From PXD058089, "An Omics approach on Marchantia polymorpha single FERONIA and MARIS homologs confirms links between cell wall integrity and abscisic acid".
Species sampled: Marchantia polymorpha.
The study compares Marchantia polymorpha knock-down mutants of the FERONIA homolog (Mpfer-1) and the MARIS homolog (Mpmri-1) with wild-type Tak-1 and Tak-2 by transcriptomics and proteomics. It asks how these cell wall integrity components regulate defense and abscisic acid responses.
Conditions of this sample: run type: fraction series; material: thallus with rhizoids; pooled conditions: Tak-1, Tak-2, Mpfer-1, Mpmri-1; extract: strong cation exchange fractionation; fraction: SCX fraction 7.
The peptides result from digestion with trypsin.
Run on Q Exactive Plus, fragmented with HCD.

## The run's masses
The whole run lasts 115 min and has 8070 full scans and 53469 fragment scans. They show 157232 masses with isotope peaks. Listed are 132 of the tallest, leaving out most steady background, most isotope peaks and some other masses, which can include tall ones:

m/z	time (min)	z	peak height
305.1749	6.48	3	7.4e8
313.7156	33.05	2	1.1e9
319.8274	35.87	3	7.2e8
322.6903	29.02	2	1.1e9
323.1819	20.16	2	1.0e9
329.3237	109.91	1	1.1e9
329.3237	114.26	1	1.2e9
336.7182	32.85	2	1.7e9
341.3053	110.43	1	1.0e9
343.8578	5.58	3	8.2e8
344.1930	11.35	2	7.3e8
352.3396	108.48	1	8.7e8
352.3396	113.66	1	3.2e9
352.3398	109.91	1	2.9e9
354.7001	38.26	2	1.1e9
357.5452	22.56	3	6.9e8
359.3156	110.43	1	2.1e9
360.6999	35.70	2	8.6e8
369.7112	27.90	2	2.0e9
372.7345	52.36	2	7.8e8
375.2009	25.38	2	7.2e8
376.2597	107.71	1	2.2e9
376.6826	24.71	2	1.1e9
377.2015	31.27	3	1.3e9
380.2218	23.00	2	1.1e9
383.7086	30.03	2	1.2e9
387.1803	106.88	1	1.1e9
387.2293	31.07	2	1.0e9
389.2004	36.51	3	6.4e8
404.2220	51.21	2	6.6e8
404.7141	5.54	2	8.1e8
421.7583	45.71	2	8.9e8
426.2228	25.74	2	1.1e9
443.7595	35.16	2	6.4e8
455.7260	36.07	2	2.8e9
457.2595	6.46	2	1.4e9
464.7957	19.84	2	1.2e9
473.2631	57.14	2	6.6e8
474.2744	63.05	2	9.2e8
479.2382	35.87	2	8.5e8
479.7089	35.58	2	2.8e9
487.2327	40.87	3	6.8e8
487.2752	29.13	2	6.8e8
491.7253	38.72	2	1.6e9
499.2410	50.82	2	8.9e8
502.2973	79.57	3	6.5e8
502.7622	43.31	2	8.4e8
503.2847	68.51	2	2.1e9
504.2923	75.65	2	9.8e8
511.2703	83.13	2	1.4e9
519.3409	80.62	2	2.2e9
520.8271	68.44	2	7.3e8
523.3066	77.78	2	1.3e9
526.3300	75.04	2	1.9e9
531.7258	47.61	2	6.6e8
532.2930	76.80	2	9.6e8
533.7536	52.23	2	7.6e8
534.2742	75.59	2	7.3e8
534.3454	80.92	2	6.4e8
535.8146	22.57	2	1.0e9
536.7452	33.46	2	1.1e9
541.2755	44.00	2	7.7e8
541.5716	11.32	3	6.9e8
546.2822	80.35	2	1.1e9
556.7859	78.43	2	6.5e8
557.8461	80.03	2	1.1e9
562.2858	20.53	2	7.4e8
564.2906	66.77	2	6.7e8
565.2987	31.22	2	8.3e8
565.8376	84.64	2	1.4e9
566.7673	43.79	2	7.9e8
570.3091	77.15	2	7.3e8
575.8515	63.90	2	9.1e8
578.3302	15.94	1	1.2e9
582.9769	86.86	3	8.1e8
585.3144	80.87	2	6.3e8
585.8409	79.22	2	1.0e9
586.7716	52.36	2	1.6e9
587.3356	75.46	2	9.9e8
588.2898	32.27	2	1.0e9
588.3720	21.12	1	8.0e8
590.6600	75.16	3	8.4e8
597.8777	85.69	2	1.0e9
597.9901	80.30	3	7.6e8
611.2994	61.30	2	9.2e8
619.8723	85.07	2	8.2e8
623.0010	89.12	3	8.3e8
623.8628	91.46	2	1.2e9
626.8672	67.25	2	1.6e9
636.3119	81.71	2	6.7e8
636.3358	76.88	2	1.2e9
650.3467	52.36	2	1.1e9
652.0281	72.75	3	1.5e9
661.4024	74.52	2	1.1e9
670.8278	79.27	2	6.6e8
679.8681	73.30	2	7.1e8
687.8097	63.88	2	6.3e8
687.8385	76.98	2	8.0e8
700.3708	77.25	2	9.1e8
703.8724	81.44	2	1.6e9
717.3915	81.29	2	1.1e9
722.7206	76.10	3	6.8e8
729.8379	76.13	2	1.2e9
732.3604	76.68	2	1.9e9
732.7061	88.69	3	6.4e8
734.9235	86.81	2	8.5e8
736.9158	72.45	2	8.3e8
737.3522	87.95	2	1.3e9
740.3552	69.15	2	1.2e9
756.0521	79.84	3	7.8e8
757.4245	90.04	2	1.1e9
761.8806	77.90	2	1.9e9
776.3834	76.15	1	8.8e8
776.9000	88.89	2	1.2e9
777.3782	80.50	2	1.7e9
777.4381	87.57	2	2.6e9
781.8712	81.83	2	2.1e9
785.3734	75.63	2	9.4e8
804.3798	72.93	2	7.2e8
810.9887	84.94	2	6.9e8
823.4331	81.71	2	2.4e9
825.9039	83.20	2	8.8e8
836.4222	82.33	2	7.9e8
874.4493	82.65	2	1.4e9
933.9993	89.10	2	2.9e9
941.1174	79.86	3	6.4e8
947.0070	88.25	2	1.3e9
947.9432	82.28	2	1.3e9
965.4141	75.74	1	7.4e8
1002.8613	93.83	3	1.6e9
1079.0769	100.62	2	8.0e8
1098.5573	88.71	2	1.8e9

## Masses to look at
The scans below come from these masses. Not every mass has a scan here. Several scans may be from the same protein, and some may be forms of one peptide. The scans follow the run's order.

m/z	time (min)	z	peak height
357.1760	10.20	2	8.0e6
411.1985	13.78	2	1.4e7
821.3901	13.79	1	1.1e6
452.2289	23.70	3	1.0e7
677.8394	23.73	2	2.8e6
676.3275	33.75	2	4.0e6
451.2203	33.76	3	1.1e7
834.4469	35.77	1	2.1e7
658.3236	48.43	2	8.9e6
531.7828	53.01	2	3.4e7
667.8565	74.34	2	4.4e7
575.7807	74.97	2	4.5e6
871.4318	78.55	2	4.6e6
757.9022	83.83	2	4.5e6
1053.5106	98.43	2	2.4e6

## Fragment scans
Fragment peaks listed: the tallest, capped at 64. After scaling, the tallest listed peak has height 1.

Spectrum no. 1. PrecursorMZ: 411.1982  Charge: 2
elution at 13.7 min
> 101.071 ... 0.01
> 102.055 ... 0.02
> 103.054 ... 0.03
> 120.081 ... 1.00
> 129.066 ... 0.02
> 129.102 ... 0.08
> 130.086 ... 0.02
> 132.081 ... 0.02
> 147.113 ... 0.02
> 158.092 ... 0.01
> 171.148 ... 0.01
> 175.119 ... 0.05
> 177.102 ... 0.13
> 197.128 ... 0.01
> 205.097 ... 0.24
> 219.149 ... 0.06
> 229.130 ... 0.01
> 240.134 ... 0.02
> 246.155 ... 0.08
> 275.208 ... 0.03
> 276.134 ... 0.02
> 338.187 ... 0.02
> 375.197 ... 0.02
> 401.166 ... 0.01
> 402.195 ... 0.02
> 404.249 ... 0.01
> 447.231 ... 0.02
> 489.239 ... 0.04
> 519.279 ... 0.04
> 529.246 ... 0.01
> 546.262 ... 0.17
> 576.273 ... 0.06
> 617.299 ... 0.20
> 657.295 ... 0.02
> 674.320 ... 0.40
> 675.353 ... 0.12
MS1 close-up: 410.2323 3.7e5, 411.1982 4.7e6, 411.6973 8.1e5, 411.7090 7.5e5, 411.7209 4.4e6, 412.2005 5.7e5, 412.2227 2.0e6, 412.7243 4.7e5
Candidates: {"FGAGNEAR": 0.99}
Peak assignments:
> 101.071 ... 0.01 int(GA-CO)
> 102.055 ... 0.02 immonium E
> 103.054 ... 0.03 ?
> 120.081 ... 1.00 immonium F
> 129.066 ... 0.02 int(GA)
> 129.102 ... 0.08 ?
> 130.086 ... 0.02 ?
> 132.081 ... 0.02 ?
> 147.113 ... 0.02 ?
> 158.092 ... 0.01 y1-NH3+
> 171.148 ... 0.01 ?
> 175.119 ... 0.05 y1+
> 177.102 ... 0.13 a2+
> 197.128 ... 0.01 ?
> 205.097 ... 0.24 b2+
> 219.149 ... 0.06 ?
> 229.130 ... 0.01 y2-NH3+
> 240.134 ... 0.02 ?
> 246.155 ... 0.08 y2+
> 275.208 ... 0.03 ?
> 276.134 ... 0.02 b3+
> 338.187 ... 0.02 ?
> 375.197 ... 0.02 y3+
> 401.166 ... 0.01 ?
> 402.195 ... 0.02 precursor-H2O++
> 404.249 ... 0.01 ?
> 447.231 ... 0.02 ?
> 489.239 ... 0.04 y4+
> 519.279 ... 0.04 ?
> 529.246 ... 0.01 ?
> 546.262 ... 0.17 y5+
> 576.273 ... 0.06 ?
> 617.299 ... 0.20 y6+
> 657.295 ... 0.02 y7-NH3+
> 674.320 ... 0.40 y7+
> 675.353 ... 0.12 ?

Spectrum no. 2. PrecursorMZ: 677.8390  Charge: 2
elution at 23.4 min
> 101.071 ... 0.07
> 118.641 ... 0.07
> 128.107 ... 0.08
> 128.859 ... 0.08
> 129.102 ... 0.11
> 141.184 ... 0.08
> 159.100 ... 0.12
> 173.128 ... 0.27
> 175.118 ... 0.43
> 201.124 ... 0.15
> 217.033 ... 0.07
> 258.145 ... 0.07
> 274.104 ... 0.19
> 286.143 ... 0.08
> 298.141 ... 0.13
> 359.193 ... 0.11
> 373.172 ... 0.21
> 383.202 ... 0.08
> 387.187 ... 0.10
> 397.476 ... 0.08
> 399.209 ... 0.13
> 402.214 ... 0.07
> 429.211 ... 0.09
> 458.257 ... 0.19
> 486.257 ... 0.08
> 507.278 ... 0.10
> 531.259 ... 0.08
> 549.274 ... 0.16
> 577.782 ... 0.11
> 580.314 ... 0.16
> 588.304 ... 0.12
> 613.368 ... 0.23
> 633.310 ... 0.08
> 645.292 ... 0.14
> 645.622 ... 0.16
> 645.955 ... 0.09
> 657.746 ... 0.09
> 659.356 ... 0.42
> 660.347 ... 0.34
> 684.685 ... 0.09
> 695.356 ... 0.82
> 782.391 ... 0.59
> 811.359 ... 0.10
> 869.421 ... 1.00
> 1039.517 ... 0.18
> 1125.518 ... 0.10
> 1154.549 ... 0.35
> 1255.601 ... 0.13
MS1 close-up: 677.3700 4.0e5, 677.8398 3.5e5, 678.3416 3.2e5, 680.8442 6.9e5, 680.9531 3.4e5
Candidates: {"VTDGLSSPAQSHR": 0.99}
Peak assignments:
> 101.071 ... 0.07 immonium Q
> 118.641 ... 0.07 ?
> 128.107 ... 0.08 ?
> 128.859 ... 0.08 ?
> 129.102 ... 0.11 ?
> 141.184 ... 0.08 ?
> 159.100 ... 0.12 ?
> 173.128 ... 0.27 a2+
> 175.118 ... 0.43 y1+
> 201.124 ... 0.15 b2+
> 217.033 ... 0.07 ?
> 258.145 ... 0.07 int(GLS)
> 274.104 ... 0.19 int(TDG)
> 286.143 ... 0.08 ?
> 298.141 ... 0.13 b3-H2O+
> 359.193 ... 0.11 ?
> 373.172 ... 0.21 b4+
> 383.202 ... 0.08 ?
> 387.187 ... 0.10 int(TDGL)
> 397.476 ... 0.08 ?
> 399.209 ... 0.13 y3+
> 402.214 ... 0.07 ?
> 429.211 ... 0.09 ?
> 458.257 ... 0.19 a5+
> 486.257 ... 0.08 b5+
> 507.278 ... 0.10 ?
> 531.259 ... 0.08 ?
> 549.274 ... 0.16 ?
> 577.782 ... 0.11 y11++
> 580.314 ... 0.16 ?
> 588.304 ... 0.12 ?
> 613.368 ... 0.23 ?
> 633.310 ... 0.08 ?
> 645.292 ... 0.14 ?
> 645.622 ... 0.16 ?
> 645.955 ... 0.09 ?
> 657.746 ... 0.09 ?
> 659.356 ... 0.42 ?
> 660.347 ... 0.34 ?
> 684.685 ... 0.09 ?
> 695.356 ... 0.82 y6+
> 782.391 ... 0.59 y7+
> 811.359 ... 0.10 ?
> 869.421 ... 1.00 y8+
> 1039.517 ... 0.18 y10+
> 1125.518 ... 0.10 ?
> 1154.549 ... 0.35 y11+
> 1255.601 ... 0.13 y12+

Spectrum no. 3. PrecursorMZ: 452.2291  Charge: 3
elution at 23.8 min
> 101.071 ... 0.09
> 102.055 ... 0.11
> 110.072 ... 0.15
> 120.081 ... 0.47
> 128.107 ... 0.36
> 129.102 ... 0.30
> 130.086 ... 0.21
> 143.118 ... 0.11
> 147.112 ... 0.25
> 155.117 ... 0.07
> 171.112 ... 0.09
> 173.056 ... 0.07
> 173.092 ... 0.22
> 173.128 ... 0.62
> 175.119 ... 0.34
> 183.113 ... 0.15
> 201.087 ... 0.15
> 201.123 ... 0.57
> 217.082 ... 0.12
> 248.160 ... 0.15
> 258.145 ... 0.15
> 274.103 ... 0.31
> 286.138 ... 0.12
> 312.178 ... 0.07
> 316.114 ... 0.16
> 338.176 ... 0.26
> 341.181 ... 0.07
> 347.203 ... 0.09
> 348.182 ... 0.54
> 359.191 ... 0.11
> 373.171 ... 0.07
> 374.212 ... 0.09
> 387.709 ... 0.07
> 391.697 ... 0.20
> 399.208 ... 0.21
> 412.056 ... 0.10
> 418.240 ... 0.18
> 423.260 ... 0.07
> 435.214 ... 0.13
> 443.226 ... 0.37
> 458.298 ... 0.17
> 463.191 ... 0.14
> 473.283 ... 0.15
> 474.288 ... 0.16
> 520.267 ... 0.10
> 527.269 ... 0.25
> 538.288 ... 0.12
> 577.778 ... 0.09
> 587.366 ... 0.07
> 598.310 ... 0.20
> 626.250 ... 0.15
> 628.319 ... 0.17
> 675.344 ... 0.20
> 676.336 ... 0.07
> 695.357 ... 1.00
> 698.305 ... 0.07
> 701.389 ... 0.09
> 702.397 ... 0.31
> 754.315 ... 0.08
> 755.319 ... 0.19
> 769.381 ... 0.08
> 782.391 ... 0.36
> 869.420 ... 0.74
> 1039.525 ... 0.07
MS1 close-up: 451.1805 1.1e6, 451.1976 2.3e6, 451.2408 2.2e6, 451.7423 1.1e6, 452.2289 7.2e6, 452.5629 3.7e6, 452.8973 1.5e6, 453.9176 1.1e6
Same neutral mass as scan 2, in a different charge state and at about the same time. Recurring here: scan 2's b4+, y1+, y3+, y6+, y7+, y8+, y10+ and y11++.
Candidates: {"VTDGLSSPAQSHR": 0.99}
Peak assignments:
> 101.071 ... 0.09 immonium Q
> 102.055 ... 0.11 ?
> 110.072 ... 0.15 immonium H
> 120.081 ... 0.47 ?
> 128.107 ... 0.36 ?
> 129.102 ... 0.30 ?
> 130.086 ... 0.21 ?
> 143.118 ... 0.11 int(GL-CO)
> 147.112 ... 0.25 ?
> 155.117 ... 0.07 ?
> 171.112 ... 0.09 int(GL)
> 173.056 ... 0.07 int(DG)
> 173.092 ... 0.22 ?
> 173.128 ... 0.62 a2+
> 175.119 ... 0.34 y1+
> 183.113 ... 0.15 b2-H2O+
> 201.087 ... 0.15 ?
> 201.123 ... 0.57 b2+
> 217.082 ... 0.12 int(TD)
> 248.160 ... 0.15 ?
> 258.145 ... 0.15 int(GLS)
> 274.103 ... 0.31 int(TDG)
> 286.138 ... 0.12 int(DGL)
> 312.178 ... 0.07 y2+
> 316.114 ... 0.16 ?
> 338.176 ... 0.26 ?
> 341.181 ... 0.07 ?
> 347.203 ... 0.09 ?
> 348.182 ... 0.54 y6++
> 359.191 ... 0.11 ?
> 373.171 ... 0.07 b4+
> 374.212 ... 0.09 ?
> 387.709 ... 0.07 ?
> 391.697 ... 0.20 y7++
> 399.208 ... 0.21 y3+
> 412.056 ... 0.10 ?
> 418.240 ... 0.18 ?
> 423.260 ... 0.07 ?
> 435.214 ... 0.13 y8++
> 443.226 ... 0.37 ?
> 458.298 ... 0.17 ?
> 463.191 ... 0.14 ?
> 473.283 ... 0.15 ?
> 474.288 ... 0.16 ?
> 520.267 ... 0.10 y10++
> 527.269 ... 0.25 y4+
> 538.288 ... 0.12 ?
> 577.778 ... 0.09 y11++
> 587.366 ... 0.07 ?
> 598.310 ... 0.20 y5+
> 626.250 ... 0.15 ?
> 628.319 ... 0.17 ?
> 675.344 ... 0.20 ?
> 676.336 ... 0.07 ?
> 695.357 ... 1.00 y6+
> 698.305 ... 0.07 ?
> 701.389 ... 0.09 ?
> 702.397 ... 0.31 ?
> 754.315 ... 0.08 ?
> 755.319 ... 0.19 ?
> 769.381 ... 0.08 ?
> 782.391 ... 0.36 y7+
> 869.420 ... 0.74 y8+
> 1039.525 ... 0.07 y10+

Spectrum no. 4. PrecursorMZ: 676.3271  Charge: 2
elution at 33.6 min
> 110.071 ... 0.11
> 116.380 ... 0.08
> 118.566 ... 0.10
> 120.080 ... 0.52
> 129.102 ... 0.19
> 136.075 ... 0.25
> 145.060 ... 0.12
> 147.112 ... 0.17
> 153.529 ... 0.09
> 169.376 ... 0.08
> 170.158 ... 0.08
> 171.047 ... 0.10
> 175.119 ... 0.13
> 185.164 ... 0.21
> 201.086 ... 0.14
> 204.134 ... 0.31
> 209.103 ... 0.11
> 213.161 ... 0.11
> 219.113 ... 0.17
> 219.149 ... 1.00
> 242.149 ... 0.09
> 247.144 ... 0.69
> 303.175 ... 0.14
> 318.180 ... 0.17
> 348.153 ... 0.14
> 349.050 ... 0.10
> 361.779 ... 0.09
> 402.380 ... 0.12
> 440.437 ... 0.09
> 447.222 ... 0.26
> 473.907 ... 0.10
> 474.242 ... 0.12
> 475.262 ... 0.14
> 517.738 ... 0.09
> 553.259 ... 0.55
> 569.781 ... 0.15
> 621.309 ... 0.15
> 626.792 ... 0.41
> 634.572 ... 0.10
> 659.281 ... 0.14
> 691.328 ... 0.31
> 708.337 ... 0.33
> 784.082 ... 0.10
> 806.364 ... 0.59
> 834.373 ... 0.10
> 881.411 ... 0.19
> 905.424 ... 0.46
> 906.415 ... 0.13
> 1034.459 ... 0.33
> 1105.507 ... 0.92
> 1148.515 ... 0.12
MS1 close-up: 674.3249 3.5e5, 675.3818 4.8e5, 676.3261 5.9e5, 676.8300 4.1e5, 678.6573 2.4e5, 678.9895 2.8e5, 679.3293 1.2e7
Candidates: {"VFAEVDTDRDGK": 0.99}
Peak assignments:
> 110.071 ... 0.11 ?
> 116.380 ... 0.08 ?
> 118.566 ... 0.10 ?
> 120.080 ... 0.52 immonium F
> 129.102 ... 0.19 y1-H2O+
> 136.075 ... 0.25 ?
> 145.060 ... 0.12 ?
> 147.112 ... 0.17 y1+
> 153.529 ... 0.09 ?
> 169.376 ... 0.08 ?
> 170.158 ... 0.08 ?
> 171.047 ... 0.10 ?
> 175.119 ... 0.13 ?
> 185.164 ... 0.21 ?
> 201.086 ... 0.14 int(AE)
> 204.134 ... 0.31 y2+
> 209.103 ... 0.11 ?
> 213.161 ... 0.11 ?
> 219.113 ... 0.17 int(FA)
> 219.149 ... 1.00 a2+
> 242.149 ... 0.09 ?
> 247.144 ... 0.69 b2+
> 303.175 ... 0.14 ?
> 318.180 ... 0.17 b3+
> 348.153 ... 0.14 int(FAE)
> 349.050 ... 0.10 ?
> 361.779 ... 0.09 ?
> 402.380 ... 0.12 ?
> 440.437 ... 0.09 ?
> 447.222 ... 0.26 b4+
> 473.907 ... 0.10 ?
> 474.242 ... 0.12 ?
> 475.262 ... 0.14 y4+
> 517.738 ... 0.09 y9++
> 553.259 ... 0.55 y10++
> 569.781 ... 0.15 ?
> 621.309 ... 0.15 ?
> 626.792 ... 0.41 y11++
> 634.572 ... 0.10 ?
> 659.281 ... 0.14 ?
> 691.328 ... 0.31 y6+
> 708.337 ... 0.33 ?
> 784.082 ... 0.10 ?
> 806.364 ... 0.59 y7+
> 834.373 ... 0.10 ?
> 881.411 ... 0.19 ?
> 905.424 ... 0.46 y8+
> 906.415 ... 0.13 ?
> 1034.459 ... 0.33 y9+
> 1105.507 ... 0.92 y10+
> 1148.515 ... 0.12 b10+

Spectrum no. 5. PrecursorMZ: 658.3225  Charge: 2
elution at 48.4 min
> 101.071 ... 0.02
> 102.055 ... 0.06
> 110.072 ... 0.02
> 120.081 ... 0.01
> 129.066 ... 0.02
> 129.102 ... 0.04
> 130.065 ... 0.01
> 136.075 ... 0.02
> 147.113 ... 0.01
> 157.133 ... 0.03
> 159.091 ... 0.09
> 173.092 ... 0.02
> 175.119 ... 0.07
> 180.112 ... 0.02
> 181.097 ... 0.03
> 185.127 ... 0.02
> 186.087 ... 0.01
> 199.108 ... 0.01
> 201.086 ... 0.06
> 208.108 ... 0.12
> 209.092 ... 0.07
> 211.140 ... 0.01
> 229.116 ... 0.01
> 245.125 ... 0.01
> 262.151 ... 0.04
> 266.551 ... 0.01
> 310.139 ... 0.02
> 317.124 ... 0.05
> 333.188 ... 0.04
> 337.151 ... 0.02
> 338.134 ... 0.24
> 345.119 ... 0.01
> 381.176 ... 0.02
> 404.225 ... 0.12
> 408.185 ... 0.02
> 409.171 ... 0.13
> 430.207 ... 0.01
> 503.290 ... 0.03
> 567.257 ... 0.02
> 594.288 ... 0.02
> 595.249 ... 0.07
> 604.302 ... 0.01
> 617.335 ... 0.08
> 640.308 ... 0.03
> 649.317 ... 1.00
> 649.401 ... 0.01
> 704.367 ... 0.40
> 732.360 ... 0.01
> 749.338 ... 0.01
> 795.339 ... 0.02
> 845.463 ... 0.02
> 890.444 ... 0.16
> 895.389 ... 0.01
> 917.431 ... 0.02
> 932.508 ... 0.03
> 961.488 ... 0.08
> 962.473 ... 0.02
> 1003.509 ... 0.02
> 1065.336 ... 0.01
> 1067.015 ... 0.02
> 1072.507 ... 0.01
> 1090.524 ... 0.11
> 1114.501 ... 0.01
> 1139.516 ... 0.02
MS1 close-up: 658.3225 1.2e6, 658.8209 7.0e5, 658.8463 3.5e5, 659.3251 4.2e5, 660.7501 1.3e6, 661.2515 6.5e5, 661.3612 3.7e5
Candidates: {"QPEAWSNVAASR": 0.99}
Peak assignments:
> 101.071 ... 0.02 a1+
> 102.055 ... 0.06 immonium E
> 110.072 ... 0.02 ?
> 120.081 ... 0.01 ?
> 129.066 ... 0.02 ?
> 129.102 ... 0.04 ?
> 130.065 ... 0.01 ?
> 136.075 ... 0.02 ?
> 147.113 ... 0.01 ?
> 157.133 ... 0.03 ?
> 159.091 ... 0.09 immonium W
> 173.092 ... 0.02 int(EA-CO)
> 175.119 ... 0.07 y1+
> 180.112 ... 0.02 ?
> 181.097 ... 0.03 ?
> 185.127 ... 0.02 ?
> 186.087 ... 0.01 ?
> 199.108 ... 0.01 ?
> 201.086 ... 0.06 int(EA)
> 208.108 ... 0.12 b2-H2O+
> 209.092 ... 0.07 b2-NH3+
> 211.140 ... 0.01 ?
> 229.116 ... 0.01 ?
> 245.125 ... 0.01 y2-NH3+
> 262.151 ... 0.04 y2+
> 266.551 ... 0.01 ?
> 310.139 ... 0.02 ?
> 317.124 ... 0.05 ?
> 333.188 ... 0.04 y3+
> 337.151 ... 0.02 b3-H2O+
> 338.134 ... 0.24 b3-NH3+
> 345.119 ... 0.01 ?
> 381.176 ... 0.02 ?
> 404.225 ... 0.12 y4+
> 408.185 ... 0.02 b4-H2O+
> 409.171 ... 0.13 b4-NH3+
> 430.207 ... 0.01 ?
> 503.290 ... 0.03 y5+
> 567.257 ... 0.02 ?
> 594.288 ... 0.02 y11++
> 595.249 ... 0.07 b5-NH3+
> 604.302 ... 0.01 ?
> 617.335 ... 0.08 y6+
> 640.308 ... 0.03 ?
> 649.317 ... 1.00 precursor-H2O++
> 649.401 ... 0.01 ?
> 704.367 ... 0.40 y7+
> 732.360 ... 0.01 ?
> 749.338 ... 0.01 ?
> 795.339 ... 0.02 b7-H2O+
> 845.463 ... 0.02 ?
> 890.444 ... 0.16 y8+
> 895.389 ... 0.01 b8-NH3+
> 917.431 ... 0.02 ?
> 932.508 ... 0.03 ?
> 961.488 ... 0.08 y9+
> 962.473 ... 0.02 ?
> 1003.509 ... 0.02 ?
> 1065.336 ... 0.01 ?
> 1067.015 ... 0.02 ?
> 1072.507 ... 0.01 y10-H2O+
> 1090.524 ... 0.11 y10+
> 1114.501 ... 0.01 ?
> 1139.516 ... 0.02 ?

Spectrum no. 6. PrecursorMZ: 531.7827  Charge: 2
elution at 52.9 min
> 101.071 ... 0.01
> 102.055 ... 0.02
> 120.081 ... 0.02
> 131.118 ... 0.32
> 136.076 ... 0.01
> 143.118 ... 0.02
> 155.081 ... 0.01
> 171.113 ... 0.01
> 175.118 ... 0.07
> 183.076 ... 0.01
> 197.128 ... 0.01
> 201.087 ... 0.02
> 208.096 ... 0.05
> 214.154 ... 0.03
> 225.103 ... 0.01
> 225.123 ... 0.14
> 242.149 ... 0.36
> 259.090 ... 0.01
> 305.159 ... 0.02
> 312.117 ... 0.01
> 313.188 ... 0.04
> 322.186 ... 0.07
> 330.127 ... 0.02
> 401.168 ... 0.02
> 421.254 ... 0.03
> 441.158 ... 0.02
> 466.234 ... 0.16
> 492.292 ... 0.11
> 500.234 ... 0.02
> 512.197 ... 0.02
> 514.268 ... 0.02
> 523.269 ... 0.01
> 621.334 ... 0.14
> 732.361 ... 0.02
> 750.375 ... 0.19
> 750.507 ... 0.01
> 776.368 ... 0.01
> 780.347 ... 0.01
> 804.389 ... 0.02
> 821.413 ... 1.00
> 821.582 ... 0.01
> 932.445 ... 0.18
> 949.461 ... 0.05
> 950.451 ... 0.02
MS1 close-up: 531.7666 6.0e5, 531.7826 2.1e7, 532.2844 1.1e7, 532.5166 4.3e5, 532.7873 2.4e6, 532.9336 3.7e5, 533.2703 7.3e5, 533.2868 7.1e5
Candidates: {"LQAEEAVFR": 0.99}
Peak assignments:
> 101.071 ... 0.01 immonium Q
> 102.055 ... 0.02 immonium E
> 120.081 ... 0.02 immonium F
> 131.118 ... 0.32 ?
> 136.076 ... 0.01 ?
> 143.118 ... 0.02 int(AV-CO)
> 155.081 ... 0.01 ?
> 171.113 ... 0.01 int(AV)
> 175.118 ... 0.07 y1+
> 183.076 ... 0.01 int(AE-H2O)
> 197.128 ... 0.01 ?
> 201.087 ... 0.02 int(AE)
> 208.096 ... 0.05 ?
> 214.154 ... 0.03 a2+
> 225.103 ... 0.01 ?
> 225.123 ... 0.14 b2-NH3+
> 242.149 ... 0.36 b2+
> 259.090 ... 0.01 int(EE)
> 305.159 ... 0.02 y2-NH3+
> 312.117 ... 0.01 int(AEE-H2O)
> 313.188 ... 0.04 b3+
> 322.186 ... 0.07 y2+
> 330.127 ... 0.02 int(AEE)
> 401.168 ... 0.02 int(AEEA)
> 421.254 ... 0.03 y3+
> 441.158 ... 0.02 ?
> 466.234 ... 0.16 y8-H2O++
> 492.292 ... 0.11 y4+
> 500.234 ... 0.02 ?
> 512.197 ... 0.02 ?
> 514.268 ... 0.02 ?
> 523.269 ... 0.01 precursor-NH3++
> 621.334 ... 0.14 y5+
> 732.361 ... 0.02 y6-H2O+
> 750.375 ... 0.19 y6+
> 750.507 ... 0.01 ?
> 776.368 ... 0.01 ?
> 780.347 ... 0.01 ?
> 804.389 ... 0.02 y7-NH3+
> 821.413 ... 1.00 y7+
> 821.582 ... 0.01 ?
> 932.445 ... 0.18 y8-NH3+
> 949.461 ... 0.05 ?
> 950.451 ... 0.02 ?

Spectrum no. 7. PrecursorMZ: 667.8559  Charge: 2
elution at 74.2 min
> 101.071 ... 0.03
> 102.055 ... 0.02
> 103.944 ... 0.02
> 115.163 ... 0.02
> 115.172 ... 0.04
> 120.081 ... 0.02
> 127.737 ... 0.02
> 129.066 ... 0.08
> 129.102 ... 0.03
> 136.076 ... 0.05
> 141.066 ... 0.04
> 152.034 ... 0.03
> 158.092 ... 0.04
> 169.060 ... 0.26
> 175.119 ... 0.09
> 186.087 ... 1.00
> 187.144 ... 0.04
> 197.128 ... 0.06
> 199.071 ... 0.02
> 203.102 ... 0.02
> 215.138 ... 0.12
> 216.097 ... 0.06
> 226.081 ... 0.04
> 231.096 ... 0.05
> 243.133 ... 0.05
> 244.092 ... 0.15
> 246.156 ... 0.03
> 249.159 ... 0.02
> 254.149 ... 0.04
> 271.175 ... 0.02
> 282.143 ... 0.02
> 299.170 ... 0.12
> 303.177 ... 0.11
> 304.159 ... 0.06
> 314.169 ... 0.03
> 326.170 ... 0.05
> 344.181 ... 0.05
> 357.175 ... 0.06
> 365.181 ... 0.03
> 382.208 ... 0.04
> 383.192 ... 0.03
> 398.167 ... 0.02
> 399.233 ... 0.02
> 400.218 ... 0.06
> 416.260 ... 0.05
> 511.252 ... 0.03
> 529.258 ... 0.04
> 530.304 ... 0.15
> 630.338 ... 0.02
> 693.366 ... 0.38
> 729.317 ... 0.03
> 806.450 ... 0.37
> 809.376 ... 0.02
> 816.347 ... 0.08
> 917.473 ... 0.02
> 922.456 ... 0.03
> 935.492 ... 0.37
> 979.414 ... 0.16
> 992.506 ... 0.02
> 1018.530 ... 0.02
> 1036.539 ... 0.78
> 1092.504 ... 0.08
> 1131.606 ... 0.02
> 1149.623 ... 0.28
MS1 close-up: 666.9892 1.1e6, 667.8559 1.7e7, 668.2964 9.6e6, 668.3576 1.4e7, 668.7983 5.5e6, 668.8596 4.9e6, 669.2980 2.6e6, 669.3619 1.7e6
Candidates: {"GQITELYNLGAR": 0.99}
Peak assignments:
> 101.071 ... 0.03 immonium Q
> 102.055 ... 0.02 immonium E
> 103.944 ... 0.02 ?
> 115.163 ... 0.02 ?
> 115.172 ... 0.04 ?
> 120.081 ... 0.02 ?
> 127.737 ... 0.02 ?
> 129.066 ... 0.08 int(GA)
> 129.102 ... 0.03 ?
> 136.076 ... 0.05 immonium Y
> 141.066 ... 0.04 ?
> 152.034 ... 0.03 ?
> 158.092 ... 0.04 a2+
> 169.060 ... 0.26 b2-NH3+
> 175.119 ... 0.09 y1+
> 186.087 ... 1.00 b2+
> 187.144 ... 0.04 int(IT-CO)
> 197.128 ... 0.06 int(IT-H2O)
> 199.071 ... 0.02 ?
> 203.102 ... 0.02 int(TE-CO)
> 215.138 ... 0.12 int(IT)
> 216.097 ... 0.06 ?
> 226.081 ... 0.04 ?
> 231.096 ... 0.05 int(TE)
> 243.133 ... 0.05 int(EL)
> 244.092 ... 0.15 ?
> 246.156 ... 0.03 y2+
> 249.159 ... 0.02 ?
> 254.149 ... 0.04 ?
> 271.175 ... 0.02 a3+
> 282.143 ... 0.02 b3-NH3+
> 299.170 ... 0.12 b3+
> 303.177 ... 0.11 y3+
> 304.159 ... 0.06 ?
> 314.169 ... 0.03 ?
> 326.170 ... 0.05 int(ITE-H2O)
> 344.181 ... 0.05 int(ITE)
> 357.175 ... 0.06 ?
> 365.181 ... 0.03 ?
> 382.208 ... 0.04 b4-H2O+
> 383.192 ... 0.03 b4-NH3+
> 398.167 ... 0.02 ?
> 399.233 ... 0.02 y4-NH3+
> 400.218 ... 0.06 b4+
> 416.260 ... 0.05 y4+
> 511.252 ... 0.03 b5-H2O+
> 529.258 ... 0.04 b5+
> 530.304 ... 0.15 y5+
> 630.338 ... 0.02 y11-H2O++
> 693.366 ... 0.38 y6+
> 729.317 ... 0.03 ?
> 806.450 ... 0.37 y7+
> 809.376 ... 0.02 ?
> 816.347 ... 0.08 ?
> 917.473 ... 0.02 y8-H2O+
> 922.456 ... 0.03 ?
> 935.492 ... 0.37 y8+
> 979.414 ... 0.16 ?
> 992.506 ... 0.02 ?
> 1018.530 ... 0.02 y9-H2O+
> 1036.539 ... 0.78 y9+
> 1092.504 ... 0.08 ?
> 1131.606 ... 0.02 y10-H2O+
> 1149.623 ... 0.28 y10+
Probable co-eluting peptide: NEIYSYFDER (2+), giving 244.092 = b2+; 304.159 = y2+; 357.175 = b3+; 729.317 = y5+; 816.347 = y6+; 979.414 = y7+; 1092.504 = y8+

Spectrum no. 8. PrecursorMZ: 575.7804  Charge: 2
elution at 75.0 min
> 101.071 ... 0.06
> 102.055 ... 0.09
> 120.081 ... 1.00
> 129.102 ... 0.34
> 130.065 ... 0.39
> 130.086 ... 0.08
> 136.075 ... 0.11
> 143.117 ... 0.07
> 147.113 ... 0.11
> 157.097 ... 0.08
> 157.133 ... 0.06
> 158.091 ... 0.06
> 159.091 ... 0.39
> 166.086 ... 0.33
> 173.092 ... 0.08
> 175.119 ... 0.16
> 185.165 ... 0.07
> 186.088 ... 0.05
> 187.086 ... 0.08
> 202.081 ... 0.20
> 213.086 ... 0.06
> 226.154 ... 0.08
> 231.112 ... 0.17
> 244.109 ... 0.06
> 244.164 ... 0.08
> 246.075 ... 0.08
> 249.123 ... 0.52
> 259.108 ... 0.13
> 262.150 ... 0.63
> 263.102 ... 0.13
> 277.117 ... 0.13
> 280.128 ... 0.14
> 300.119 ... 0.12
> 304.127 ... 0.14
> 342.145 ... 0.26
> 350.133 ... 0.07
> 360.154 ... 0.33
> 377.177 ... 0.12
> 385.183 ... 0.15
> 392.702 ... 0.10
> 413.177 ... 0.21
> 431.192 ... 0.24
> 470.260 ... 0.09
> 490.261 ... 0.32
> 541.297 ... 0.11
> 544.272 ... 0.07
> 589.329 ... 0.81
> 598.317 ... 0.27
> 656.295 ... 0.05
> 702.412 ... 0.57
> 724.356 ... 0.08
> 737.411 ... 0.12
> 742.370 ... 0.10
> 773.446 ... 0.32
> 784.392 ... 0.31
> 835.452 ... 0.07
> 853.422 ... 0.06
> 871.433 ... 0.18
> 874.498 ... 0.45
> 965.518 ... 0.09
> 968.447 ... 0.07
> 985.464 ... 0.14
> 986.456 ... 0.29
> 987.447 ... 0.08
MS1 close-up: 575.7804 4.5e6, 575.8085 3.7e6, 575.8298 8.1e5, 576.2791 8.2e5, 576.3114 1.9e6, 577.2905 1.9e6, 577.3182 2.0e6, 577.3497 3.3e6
Candidates: {"KPSDLGWSNF": 0.99}
Peak assignments:
> 101.071 ... 0.06 ?
> 102.055 ... 0.09 ?
> 120.081 ... 1.00 immonium F
> 129.102 ... 0.34 ?
> 130.065 ... 0.39 ?
> 130.086 ... 0.08 ?
> 136.075 ... 0.11 ?
> 143.117 ... 0.07 ?
> 147.113 ... 0.11 ?
> 157.097 ... 0.08 ?
> 157.133 ... 0.06 ?
> 158.091 ... 0.06 ?
> 159.091 ... 0.39 immonium W
> 166.086 ... 0.33 y1+
> 173.092 ... 0.08 ?
> 175.119 ... 0.16 ?
> 185.165 ... 0.07 ?
> 186.088 ... 0.05 ?
> 187.086 ... 0.08 ?
> 202.081 ... 0.20 ?
> 213.086 ... 0.06 ?
> 226.154 ... 0.08 b2+
> 231.112 ... 0.17 ?
> 244.109 ... 0.06 ?
> 244.164 ... 0.08 ?
> 246.075 ... 0.08 ?
> 249.123 ... 0.52 ?
> 259.108 ... 0.13 ?
> 262.150 ... 0.63 ?
> 263.102 ... 0.13 y2-NH3+
> 277.117 ... 0.13 ?
> 280.128 ... 0.14 y2+
> 300.119 ... 0.12 int(PSD)
> 304.127 ... 0.14 ?
> 342.145 ... 0.26 ?
> 350.133 ... 0.07 y3-NH3+
> 360.154 ... 0.33 ?
> 377.177 ... 0.12 ?
> 385.183 ... 0.15 ?
> 392.702 ... 0.10 b7++
> 413.177 ... 0.21 ?
> 431.192 ... 0.24 ?
> 470.260 ... 0.09 ?
> 490.261 ... 0.32 ?
> 541.297 ... 0.11 b5+
> 544.272 ... 0.07 ?
> 589.329 ... 0.81 ?
> 598.317 ... 0.27 b6+
> 656.295 ... 0.05 ?
> 702.412 ... 0.57 ?
> 724.356 ... 0.08 ?
> 737.411 ... 0.12 ?
> 742.370 ... 0.10 ?
> 773.446 ... 0.32 ?
> 784.392 ... 0.31 b7+
> 835.452 ... 0.07 ?
> 853.422 ... 0.06 b8-H2O+
> 871.433 ... 0.18 b8+
> 874.498 ... 0.45 ?
> 965.518 ... 0.09 ?
> 968.447 ... 0.07 b9-NH3+
> 985.464 ... 0.14 b9+
> 986.456 ... 0.29 ?
> 987.447 ... 0.08 ?

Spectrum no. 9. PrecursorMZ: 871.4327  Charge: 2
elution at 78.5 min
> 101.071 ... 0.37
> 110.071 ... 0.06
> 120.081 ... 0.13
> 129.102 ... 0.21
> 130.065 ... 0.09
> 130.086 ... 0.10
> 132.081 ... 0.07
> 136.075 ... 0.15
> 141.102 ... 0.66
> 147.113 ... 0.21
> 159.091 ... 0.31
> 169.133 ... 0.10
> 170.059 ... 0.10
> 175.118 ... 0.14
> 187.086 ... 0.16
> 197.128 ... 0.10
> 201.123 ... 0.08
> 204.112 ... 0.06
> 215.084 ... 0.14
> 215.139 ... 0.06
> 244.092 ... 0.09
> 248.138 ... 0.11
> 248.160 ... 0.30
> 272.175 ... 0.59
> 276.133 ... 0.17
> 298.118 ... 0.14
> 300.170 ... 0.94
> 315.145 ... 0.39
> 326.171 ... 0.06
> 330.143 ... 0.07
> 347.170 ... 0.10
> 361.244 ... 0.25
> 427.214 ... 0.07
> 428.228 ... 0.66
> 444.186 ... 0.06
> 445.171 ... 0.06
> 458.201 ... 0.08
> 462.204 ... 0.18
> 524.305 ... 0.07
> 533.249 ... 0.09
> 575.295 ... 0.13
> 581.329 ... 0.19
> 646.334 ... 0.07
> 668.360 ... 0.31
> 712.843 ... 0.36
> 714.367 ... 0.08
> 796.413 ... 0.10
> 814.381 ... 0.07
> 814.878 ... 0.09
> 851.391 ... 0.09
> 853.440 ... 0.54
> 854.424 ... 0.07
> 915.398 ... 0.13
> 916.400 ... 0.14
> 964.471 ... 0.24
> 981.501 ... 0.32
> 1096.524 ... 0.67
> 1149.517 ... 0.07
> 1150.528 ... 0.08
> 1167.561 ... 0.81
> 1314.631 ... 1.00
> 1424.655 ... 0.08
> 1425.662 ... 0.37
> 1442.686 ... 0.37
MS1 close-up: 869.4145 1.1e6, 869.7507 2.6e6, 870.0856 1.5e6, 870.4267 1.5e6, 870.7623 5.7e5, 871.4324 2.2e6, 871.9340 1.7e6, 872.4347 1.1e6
Candidates: {"IWQFADQGQSGYLTK": 0.99}
Peak assignments:
> 101.071 ... 0.37 immonium Q
> 110.071 ... 0.06 ?
> 120.081 ... 0.13 immonium F
> 129.102 ... 0.21 y1-H2O+
> 130.065 ... 0.09 ?
> 130.086 ... 0.10 y1-NH3+
> 132.081 ... 0.07 ?
> 136.075 ... 0.15 immonium Y
> 141.102 ... 0.66 ?
> 147.113 ... 0.21 y1+
> 159.091 ... 0.31 immonium W
> 169.133 ... 0.10 ?
> 170.059 ... 0.10 ?
> 175.118 ... 0.14 ?
> 187.086 ... 0.16 ?
> 197.128 ... 0.10 int(LT-H2O)
> 201.123 ... 0.08 ?
> 204.112 ... 0.06 ?
> 215.084 ... 0.14 ?
> 215.139 ... 0.06 int(LT)
> 244.092 ... 0.09 int(DQ)
> 248.138 ... 0.11 int(QF-CO)
> 248.160 ... 0.30 y2+
> 272.175 ... 0.59 a2+
> 276.133 ... 0.17 int(QF)
> 298.118 ... 0.14 ?
> 300.170 ... 0.94 b2+
> 315.145 ... 0.39 int(WQ)
> 326.171 ... 0.06 ?
> 330.143 ... 0.07 ?
> 347.170 ... 0.10 int(QFA)
> 361.244 ... 0.25 y3+
> 427.214 ... 0.07 ?
> 428.228 ... 0.66 b3+
> 444.186 ... 0.06 ?
> 445.171 ... 0.06 ?
> 458.201 ... 0.08 ?
> 462.204 ... 0.18 ?
> 524.305 ... 0.07 y4+
> 533.249 ... 0.09 int(WQFA)
> 575.295 ... 0.13 b4+
> 581.329 ... 0.19 y5+
> 646.334 ... 0.07 b5+
> 668.360 ... 0.31 y6+
> 712.843 ... 0.36 y13-H2O++
> 714.367 ... 0.08 ?
> 796.413 ... 0.10 y7+
> 814.381 ... 0.07 ?
> 814.878 ... 0.09 ?
> 851.391 ... 0.09 ?
> 853.440 ... 0.54 y8+
> 854.424 ... 0.07 ?
> 915.398 ... 0.13 ?
> 916.400 ... 0.14 ?
> 964.471 ... 0.24 y9-NH3+
> 981.501 ... 0.32 y9+
> 1096.524 ... 0.67 y10+
> 1149.517 ... 0.07 ?
> 1150.528 ... 0.08 y11-NH3+
> 1167.561 ... 0.81 y11+
> 1314.631 ... 1.00 y12+
> 1424.655 ... 0.08 ?
> 1425.662 ... 0.37 y13-NH3+
> 1442.686 ... 0.37 y13+

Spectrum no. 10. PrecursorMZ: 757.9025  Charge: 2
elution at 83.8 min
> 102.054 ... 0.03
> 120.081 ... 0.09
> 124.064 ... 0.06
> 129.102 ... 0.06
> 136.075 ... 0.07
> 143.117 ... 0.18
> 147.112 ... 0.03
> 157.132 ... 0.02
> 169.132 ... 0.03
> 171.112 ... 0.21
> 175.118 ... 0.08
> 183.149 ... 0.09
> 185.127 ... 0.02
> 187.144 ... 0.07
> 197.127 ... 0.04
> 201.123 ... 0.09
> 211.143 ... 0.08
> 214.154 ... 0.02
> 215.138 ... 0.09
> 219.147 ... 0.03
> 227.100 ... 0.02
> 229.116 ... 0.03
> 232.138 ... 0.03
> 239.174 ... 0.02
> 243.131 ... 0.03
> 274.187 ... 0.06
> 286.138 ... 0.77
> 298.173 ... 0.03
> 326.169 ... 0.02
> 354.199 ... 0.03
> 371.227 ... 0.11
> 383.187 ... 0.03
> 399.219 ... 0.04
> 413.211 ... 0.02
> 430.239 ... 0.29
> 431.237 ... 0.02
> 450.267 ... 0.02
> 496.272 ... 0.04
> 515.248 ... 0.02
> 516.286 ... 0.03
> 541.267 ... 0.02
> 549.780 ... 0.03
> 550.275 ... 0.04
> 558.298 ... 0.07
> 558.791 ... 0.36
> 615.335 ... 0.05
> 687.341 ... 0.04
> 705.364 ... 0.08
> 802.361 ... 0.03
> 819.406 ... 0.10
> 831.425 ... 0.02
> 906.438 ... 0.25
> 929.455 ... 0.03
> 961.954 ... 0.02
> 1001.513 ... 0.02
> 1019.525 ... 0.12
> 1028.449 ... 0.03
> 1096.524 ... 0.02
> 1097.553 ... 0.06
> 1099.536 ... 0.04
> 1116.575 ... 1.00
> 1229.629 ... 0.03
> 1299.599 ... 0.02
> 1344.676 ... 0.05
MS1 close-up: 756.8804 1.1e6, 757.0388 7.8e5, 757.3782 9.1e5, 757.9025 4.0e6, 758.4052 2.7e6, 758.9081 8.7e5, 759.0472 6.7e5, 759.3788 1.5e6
Candidates: {"GIDLPLSNFQPTGR": 0.99}
Peak assignments:
> 102.054 ... 0.03 ?
> 120.081 ... 0.09 immonium F
> 124.064 ... 0.06 ?
> 129.102 ... 0.06 ?
> 136.075 ... 0.07 ?
> 143.117 ... 0.18 a2+
> 147.112 ... 0.03 ?
> 157.132 ... 0.02 ?
> 169.132 ... 0.03 ?
> 171.112 ... 0.21 b2+
> 175.118 ... 0.08 y1+
> 183.149 ... 0.09 int(LP-CO)
> 185.127 ... 0.02 ?
> 187.144 ... 0.07 ?
> 197.127 ... 0.04 ?
> 201.123 ... 0.09 int(LS)
> 211.143 ... 0.08 int(LP)
> 214.154 ... 0.02 ?
> 215.138 ... 0.09 ?
> 219.147 ... 0.03 ?
> 227.100 ... 0.02 ?
> 229.116 ... 0.03 int(ID)
> 232.138 ... 0.03 y2+
> 239.174 ... 0.02 ?
> 243.131 ... 0.03 ?
> 274.187 ... 0.06 ?
> 286.138 ... 0.77 b3+
> 298.173 ... 0.03 int(PLS)
> 326.169 ... 0.02 int(DLP)
> 354.199 ... 0.03 ?
> 371.227 ... 0.11 a4+
> 383.187 ... 0.03 ?
> 399.219 ... 0.04 b4+
> 413.211 ... 0.02 y4-NH3+
> 430.239 ... 0.29 y4+
> 431.237 ... 0.02 ?
> 450.267 ... 0.02 ?
> 496.272 ... 0.04 b5+
> 515.248 ... 0.02 ?
> 516.286 ... 0.03 ?
> 541.267 ... 0.02 y5-NH3+
> 549.780 ... 0.03 ?
> 550.275 ... 0.04 y10-NH3++
> 558.298 ... 0.07 y5+
> 558.791 ... 0.36 y10++
> 615.335 ... 0.05 y11++
> 687.341 ... 0.04 int(PLSNFQ)
> 705.364 ... 0.08 y6+
> 802.361 ... 0.03 ?
> 819.406 ... 0.10 y7+
> 831.425 ... 0.02 ?
> 906.438 ... 0.25 y8+
> 929.455 ... 0.03 ?
> 961.954 ... 0.02 ?
> 1001.513 ... 0.02 y9-H2O+
> 1019.525 ... 0.12 y9+
> 1028.449 ... 0.03 ?
> 1096.524 ... 0.02 ?
> 1097.553 ... 0.06 ?
> 1099.536 ... 0.04 ?
> 1116.575 ... 1.00 y10+
> 1229.629 ... 0.03 ?
> 1299.599 ... 0.02 ?
> 1344.676 ... 0.05 y12+

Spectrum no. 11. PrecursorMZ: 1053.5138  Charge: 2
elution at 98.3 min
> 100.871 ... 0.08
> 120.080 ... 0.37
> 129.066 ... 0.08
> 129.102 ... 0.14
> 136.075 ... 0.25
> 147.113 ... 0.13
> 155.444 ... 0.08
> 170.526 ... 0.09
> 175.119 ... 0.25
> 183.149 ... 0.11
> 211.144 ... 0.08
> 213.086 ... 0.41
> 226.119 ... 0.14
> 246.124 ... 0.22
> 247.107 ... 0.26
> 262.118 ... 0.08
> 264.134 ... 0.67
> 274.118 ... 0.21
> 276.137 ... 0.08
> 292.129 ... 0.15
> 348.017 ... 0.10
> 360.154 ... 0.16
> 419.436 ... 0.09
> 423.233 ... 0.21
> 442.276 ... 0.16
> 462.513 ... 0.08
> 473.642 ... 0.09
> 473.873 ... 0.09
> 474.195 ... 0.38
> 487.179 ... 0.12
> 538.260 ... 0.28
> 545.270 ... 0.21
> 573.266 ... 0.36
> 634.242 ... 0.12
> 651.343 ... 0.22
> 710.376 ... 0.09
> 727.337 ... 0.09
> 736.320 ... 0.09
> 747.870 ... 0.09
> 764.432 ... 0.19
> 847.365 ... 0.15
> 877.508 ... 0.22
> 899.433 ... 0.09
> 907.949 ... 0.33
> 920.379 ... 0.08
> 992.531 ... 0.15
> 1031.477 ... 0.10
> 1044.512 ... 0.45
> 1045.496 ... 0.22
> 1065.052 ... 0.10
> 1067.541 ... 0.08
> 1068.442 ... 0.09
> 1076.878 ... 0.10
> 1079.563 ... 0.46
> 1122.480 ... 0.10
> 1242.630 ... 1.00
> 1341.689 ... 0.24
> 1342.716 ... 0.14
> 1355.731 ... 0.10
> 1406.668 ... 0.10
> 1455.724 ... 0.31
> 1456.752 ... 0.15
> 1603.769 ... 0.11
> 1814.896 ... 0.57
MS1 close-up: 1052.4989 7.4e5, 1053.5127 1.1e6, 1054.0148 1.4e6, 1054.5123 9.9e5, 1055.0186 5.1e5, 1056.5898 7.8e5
Candidates: {"QYPDFNVYSDLLIDTFR": 0.99}
Peak assignments:
> 100.871 ... 0.08 ?
> 120.080 ... 0.37 immonium F
> 129.066 ... 0.08 ?
> 129.102 ... 0.14 ?
> 136.075 ... 0.25 immonium Y
> 147.113 ... 0.13 ?
> 155.444 ... 0.08 ?
> 170.526 ... 0.09 ?
> 175.119 ... 0.25 y1+
> 183.149 ... 0.11 ?
> 211.144 ... 0.08 ?
> 213.086 ... 0.41 int(PD)
> 226.119 ... 0.14 ?
> 246.124 ... 0.22 ?
> 247.107 ... 0.26 ?
> 262.118 ... 0.08 int(FN)
> 264.134 ... 0.67 a2+
> 274.118 ... 0.21 b2-H2O+
> 276.137 ... 0.08 ?
> 292.129 ... 0.15 b2+
> 348.017 ... 0.10 ?
> 360.154 ... 0.16 int(PDF)
> 419.436 ... 0.09 ?
> 423.233 ... 0.21 y3+
> 442.276 ... 0.16 ?
> 462.513 ... 0.08 ?
> 473.642 ... 0.09 ?
> 473.873 ... 0.09 ?
> 474.195 ... 0.38 int(PDFN)
> 487.179 ... 0.12 b4-NH3+
> 538.260 ... 0.28 y4+
> 545.270 ... 0.21 ?
> 573.266 ... 0.36 int(PDFNV)
> 634.242 ... 0.12 b5-NH3+
> 651.343 ... 0.22 y5+
> 710.376 ... 0.09 ?
> 727.337 ... 0.09 ?
> 736.320 ... 0.09 ?
> 747.870 ... 0.09 ?
> 764.432 ... 0.19 y6+
> 847.365 ... 0.15 b7-NH3+
> 877.508 ... 0.22 y7+
> 899.433 ... 0.09 y15-NH3++
> 907.949 ... 0.33 y15++
> 920.379 ... 0.08 ?
> 992.531 ... 0.15 y8+
> 1031.477 ... 0.10 ?
> 1044.512 ... 0.45 precursor-H2O++
> 1045.496 ... 0.22 ?
> 1065.052 ... 0.10 ?
> 1067.541 ... 0.08 ?
> 1068.442 ... 0.09 ?
> 1076.878 ... 0.10 ?
> 1079.563 ... 0.46 y9+
> 1122.480 ... 0.10 ?
> 1242.630 ... 1.00 y10+
> 1341.689 ... 0.24 y11+
> 1342.716 ... 0.14 ?
> 1355.731 ... 0.10 ?
> 1406.668 ... 0.10 ?
> 1455.724 ... 0.31 y12+
> 1456.752 ... 0.15 ?
> 1603.769 ... 0.11 ?
> 1814.896 ... 0.57 y15+

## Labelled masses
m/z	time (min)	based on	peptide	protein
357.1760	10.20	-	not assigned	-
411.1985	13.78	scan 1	FGAGNEAR	Uncharacterized protein (A0AAF6ATE6)
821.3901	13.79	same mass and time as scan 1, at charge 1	FGAGNEAR	Uncharacterized protein (A0AAF6ATE6)
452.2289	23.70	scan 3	VTDGLSSPAQSHR	Uncharacterized protein (A0AAF6ATE6)
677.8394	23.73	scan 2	VTDGLSSPAQSHR	Uncharacterized protein (A0AAF6ATE6)
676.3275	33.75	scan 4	VFAEVDTDRDGK	Uncharacterized protein (A0AAF6ATE6)
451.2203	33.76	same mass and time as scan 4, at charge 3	VFAEVDTDRDGK	Uncharacterized protein (A0AAF6ATE6)
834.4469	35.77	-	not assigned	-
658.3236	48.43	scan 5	QPEAWSNVAASR	Uncharacterized protein (A0AAF6ATE6)
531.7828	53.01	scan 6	LQAEEAVFR	Uncharacterized protein (A0AAF6ATE6)
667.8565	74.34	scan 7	GQITELYNLGAR	Uncharacterized protein (A0A2R6WCU2)
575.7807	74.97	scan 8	KPSDLGWSNF	Uncharacterized protein (A0AAF6ATE6)
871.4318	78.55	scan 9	IWQFADQGQSGYLTK	Uncharacterized protein (A0AAF6ATE6)
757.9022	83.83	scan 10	GIDLPLSNFQPTGR	Uncharacterized protein (A0A2R6WCU2)
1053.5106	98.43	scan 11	QYPDFNVYSDLLIDTFR	Uncharacterized protein (A0A2R6WCU2)

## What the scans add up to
- Scans 1, 2, 3, 4, 5, 6, 8 and 9: 7 peptides of Uncharacterized protein (Mp_1g23280, A0AAF6ATE6). These scans cover residues 44-58, 367-378, 448-459, 631-639, 953-965, 1016-1023 and 1126-1135 of its 1135 residues.
- Scans 7, 10 and 11: 3 peptides of Uncharacterized protein (MARPO_0108s0018, A0A2R6WCU2). These scans cover residues 82-95 and 210-238 of its 387 residues.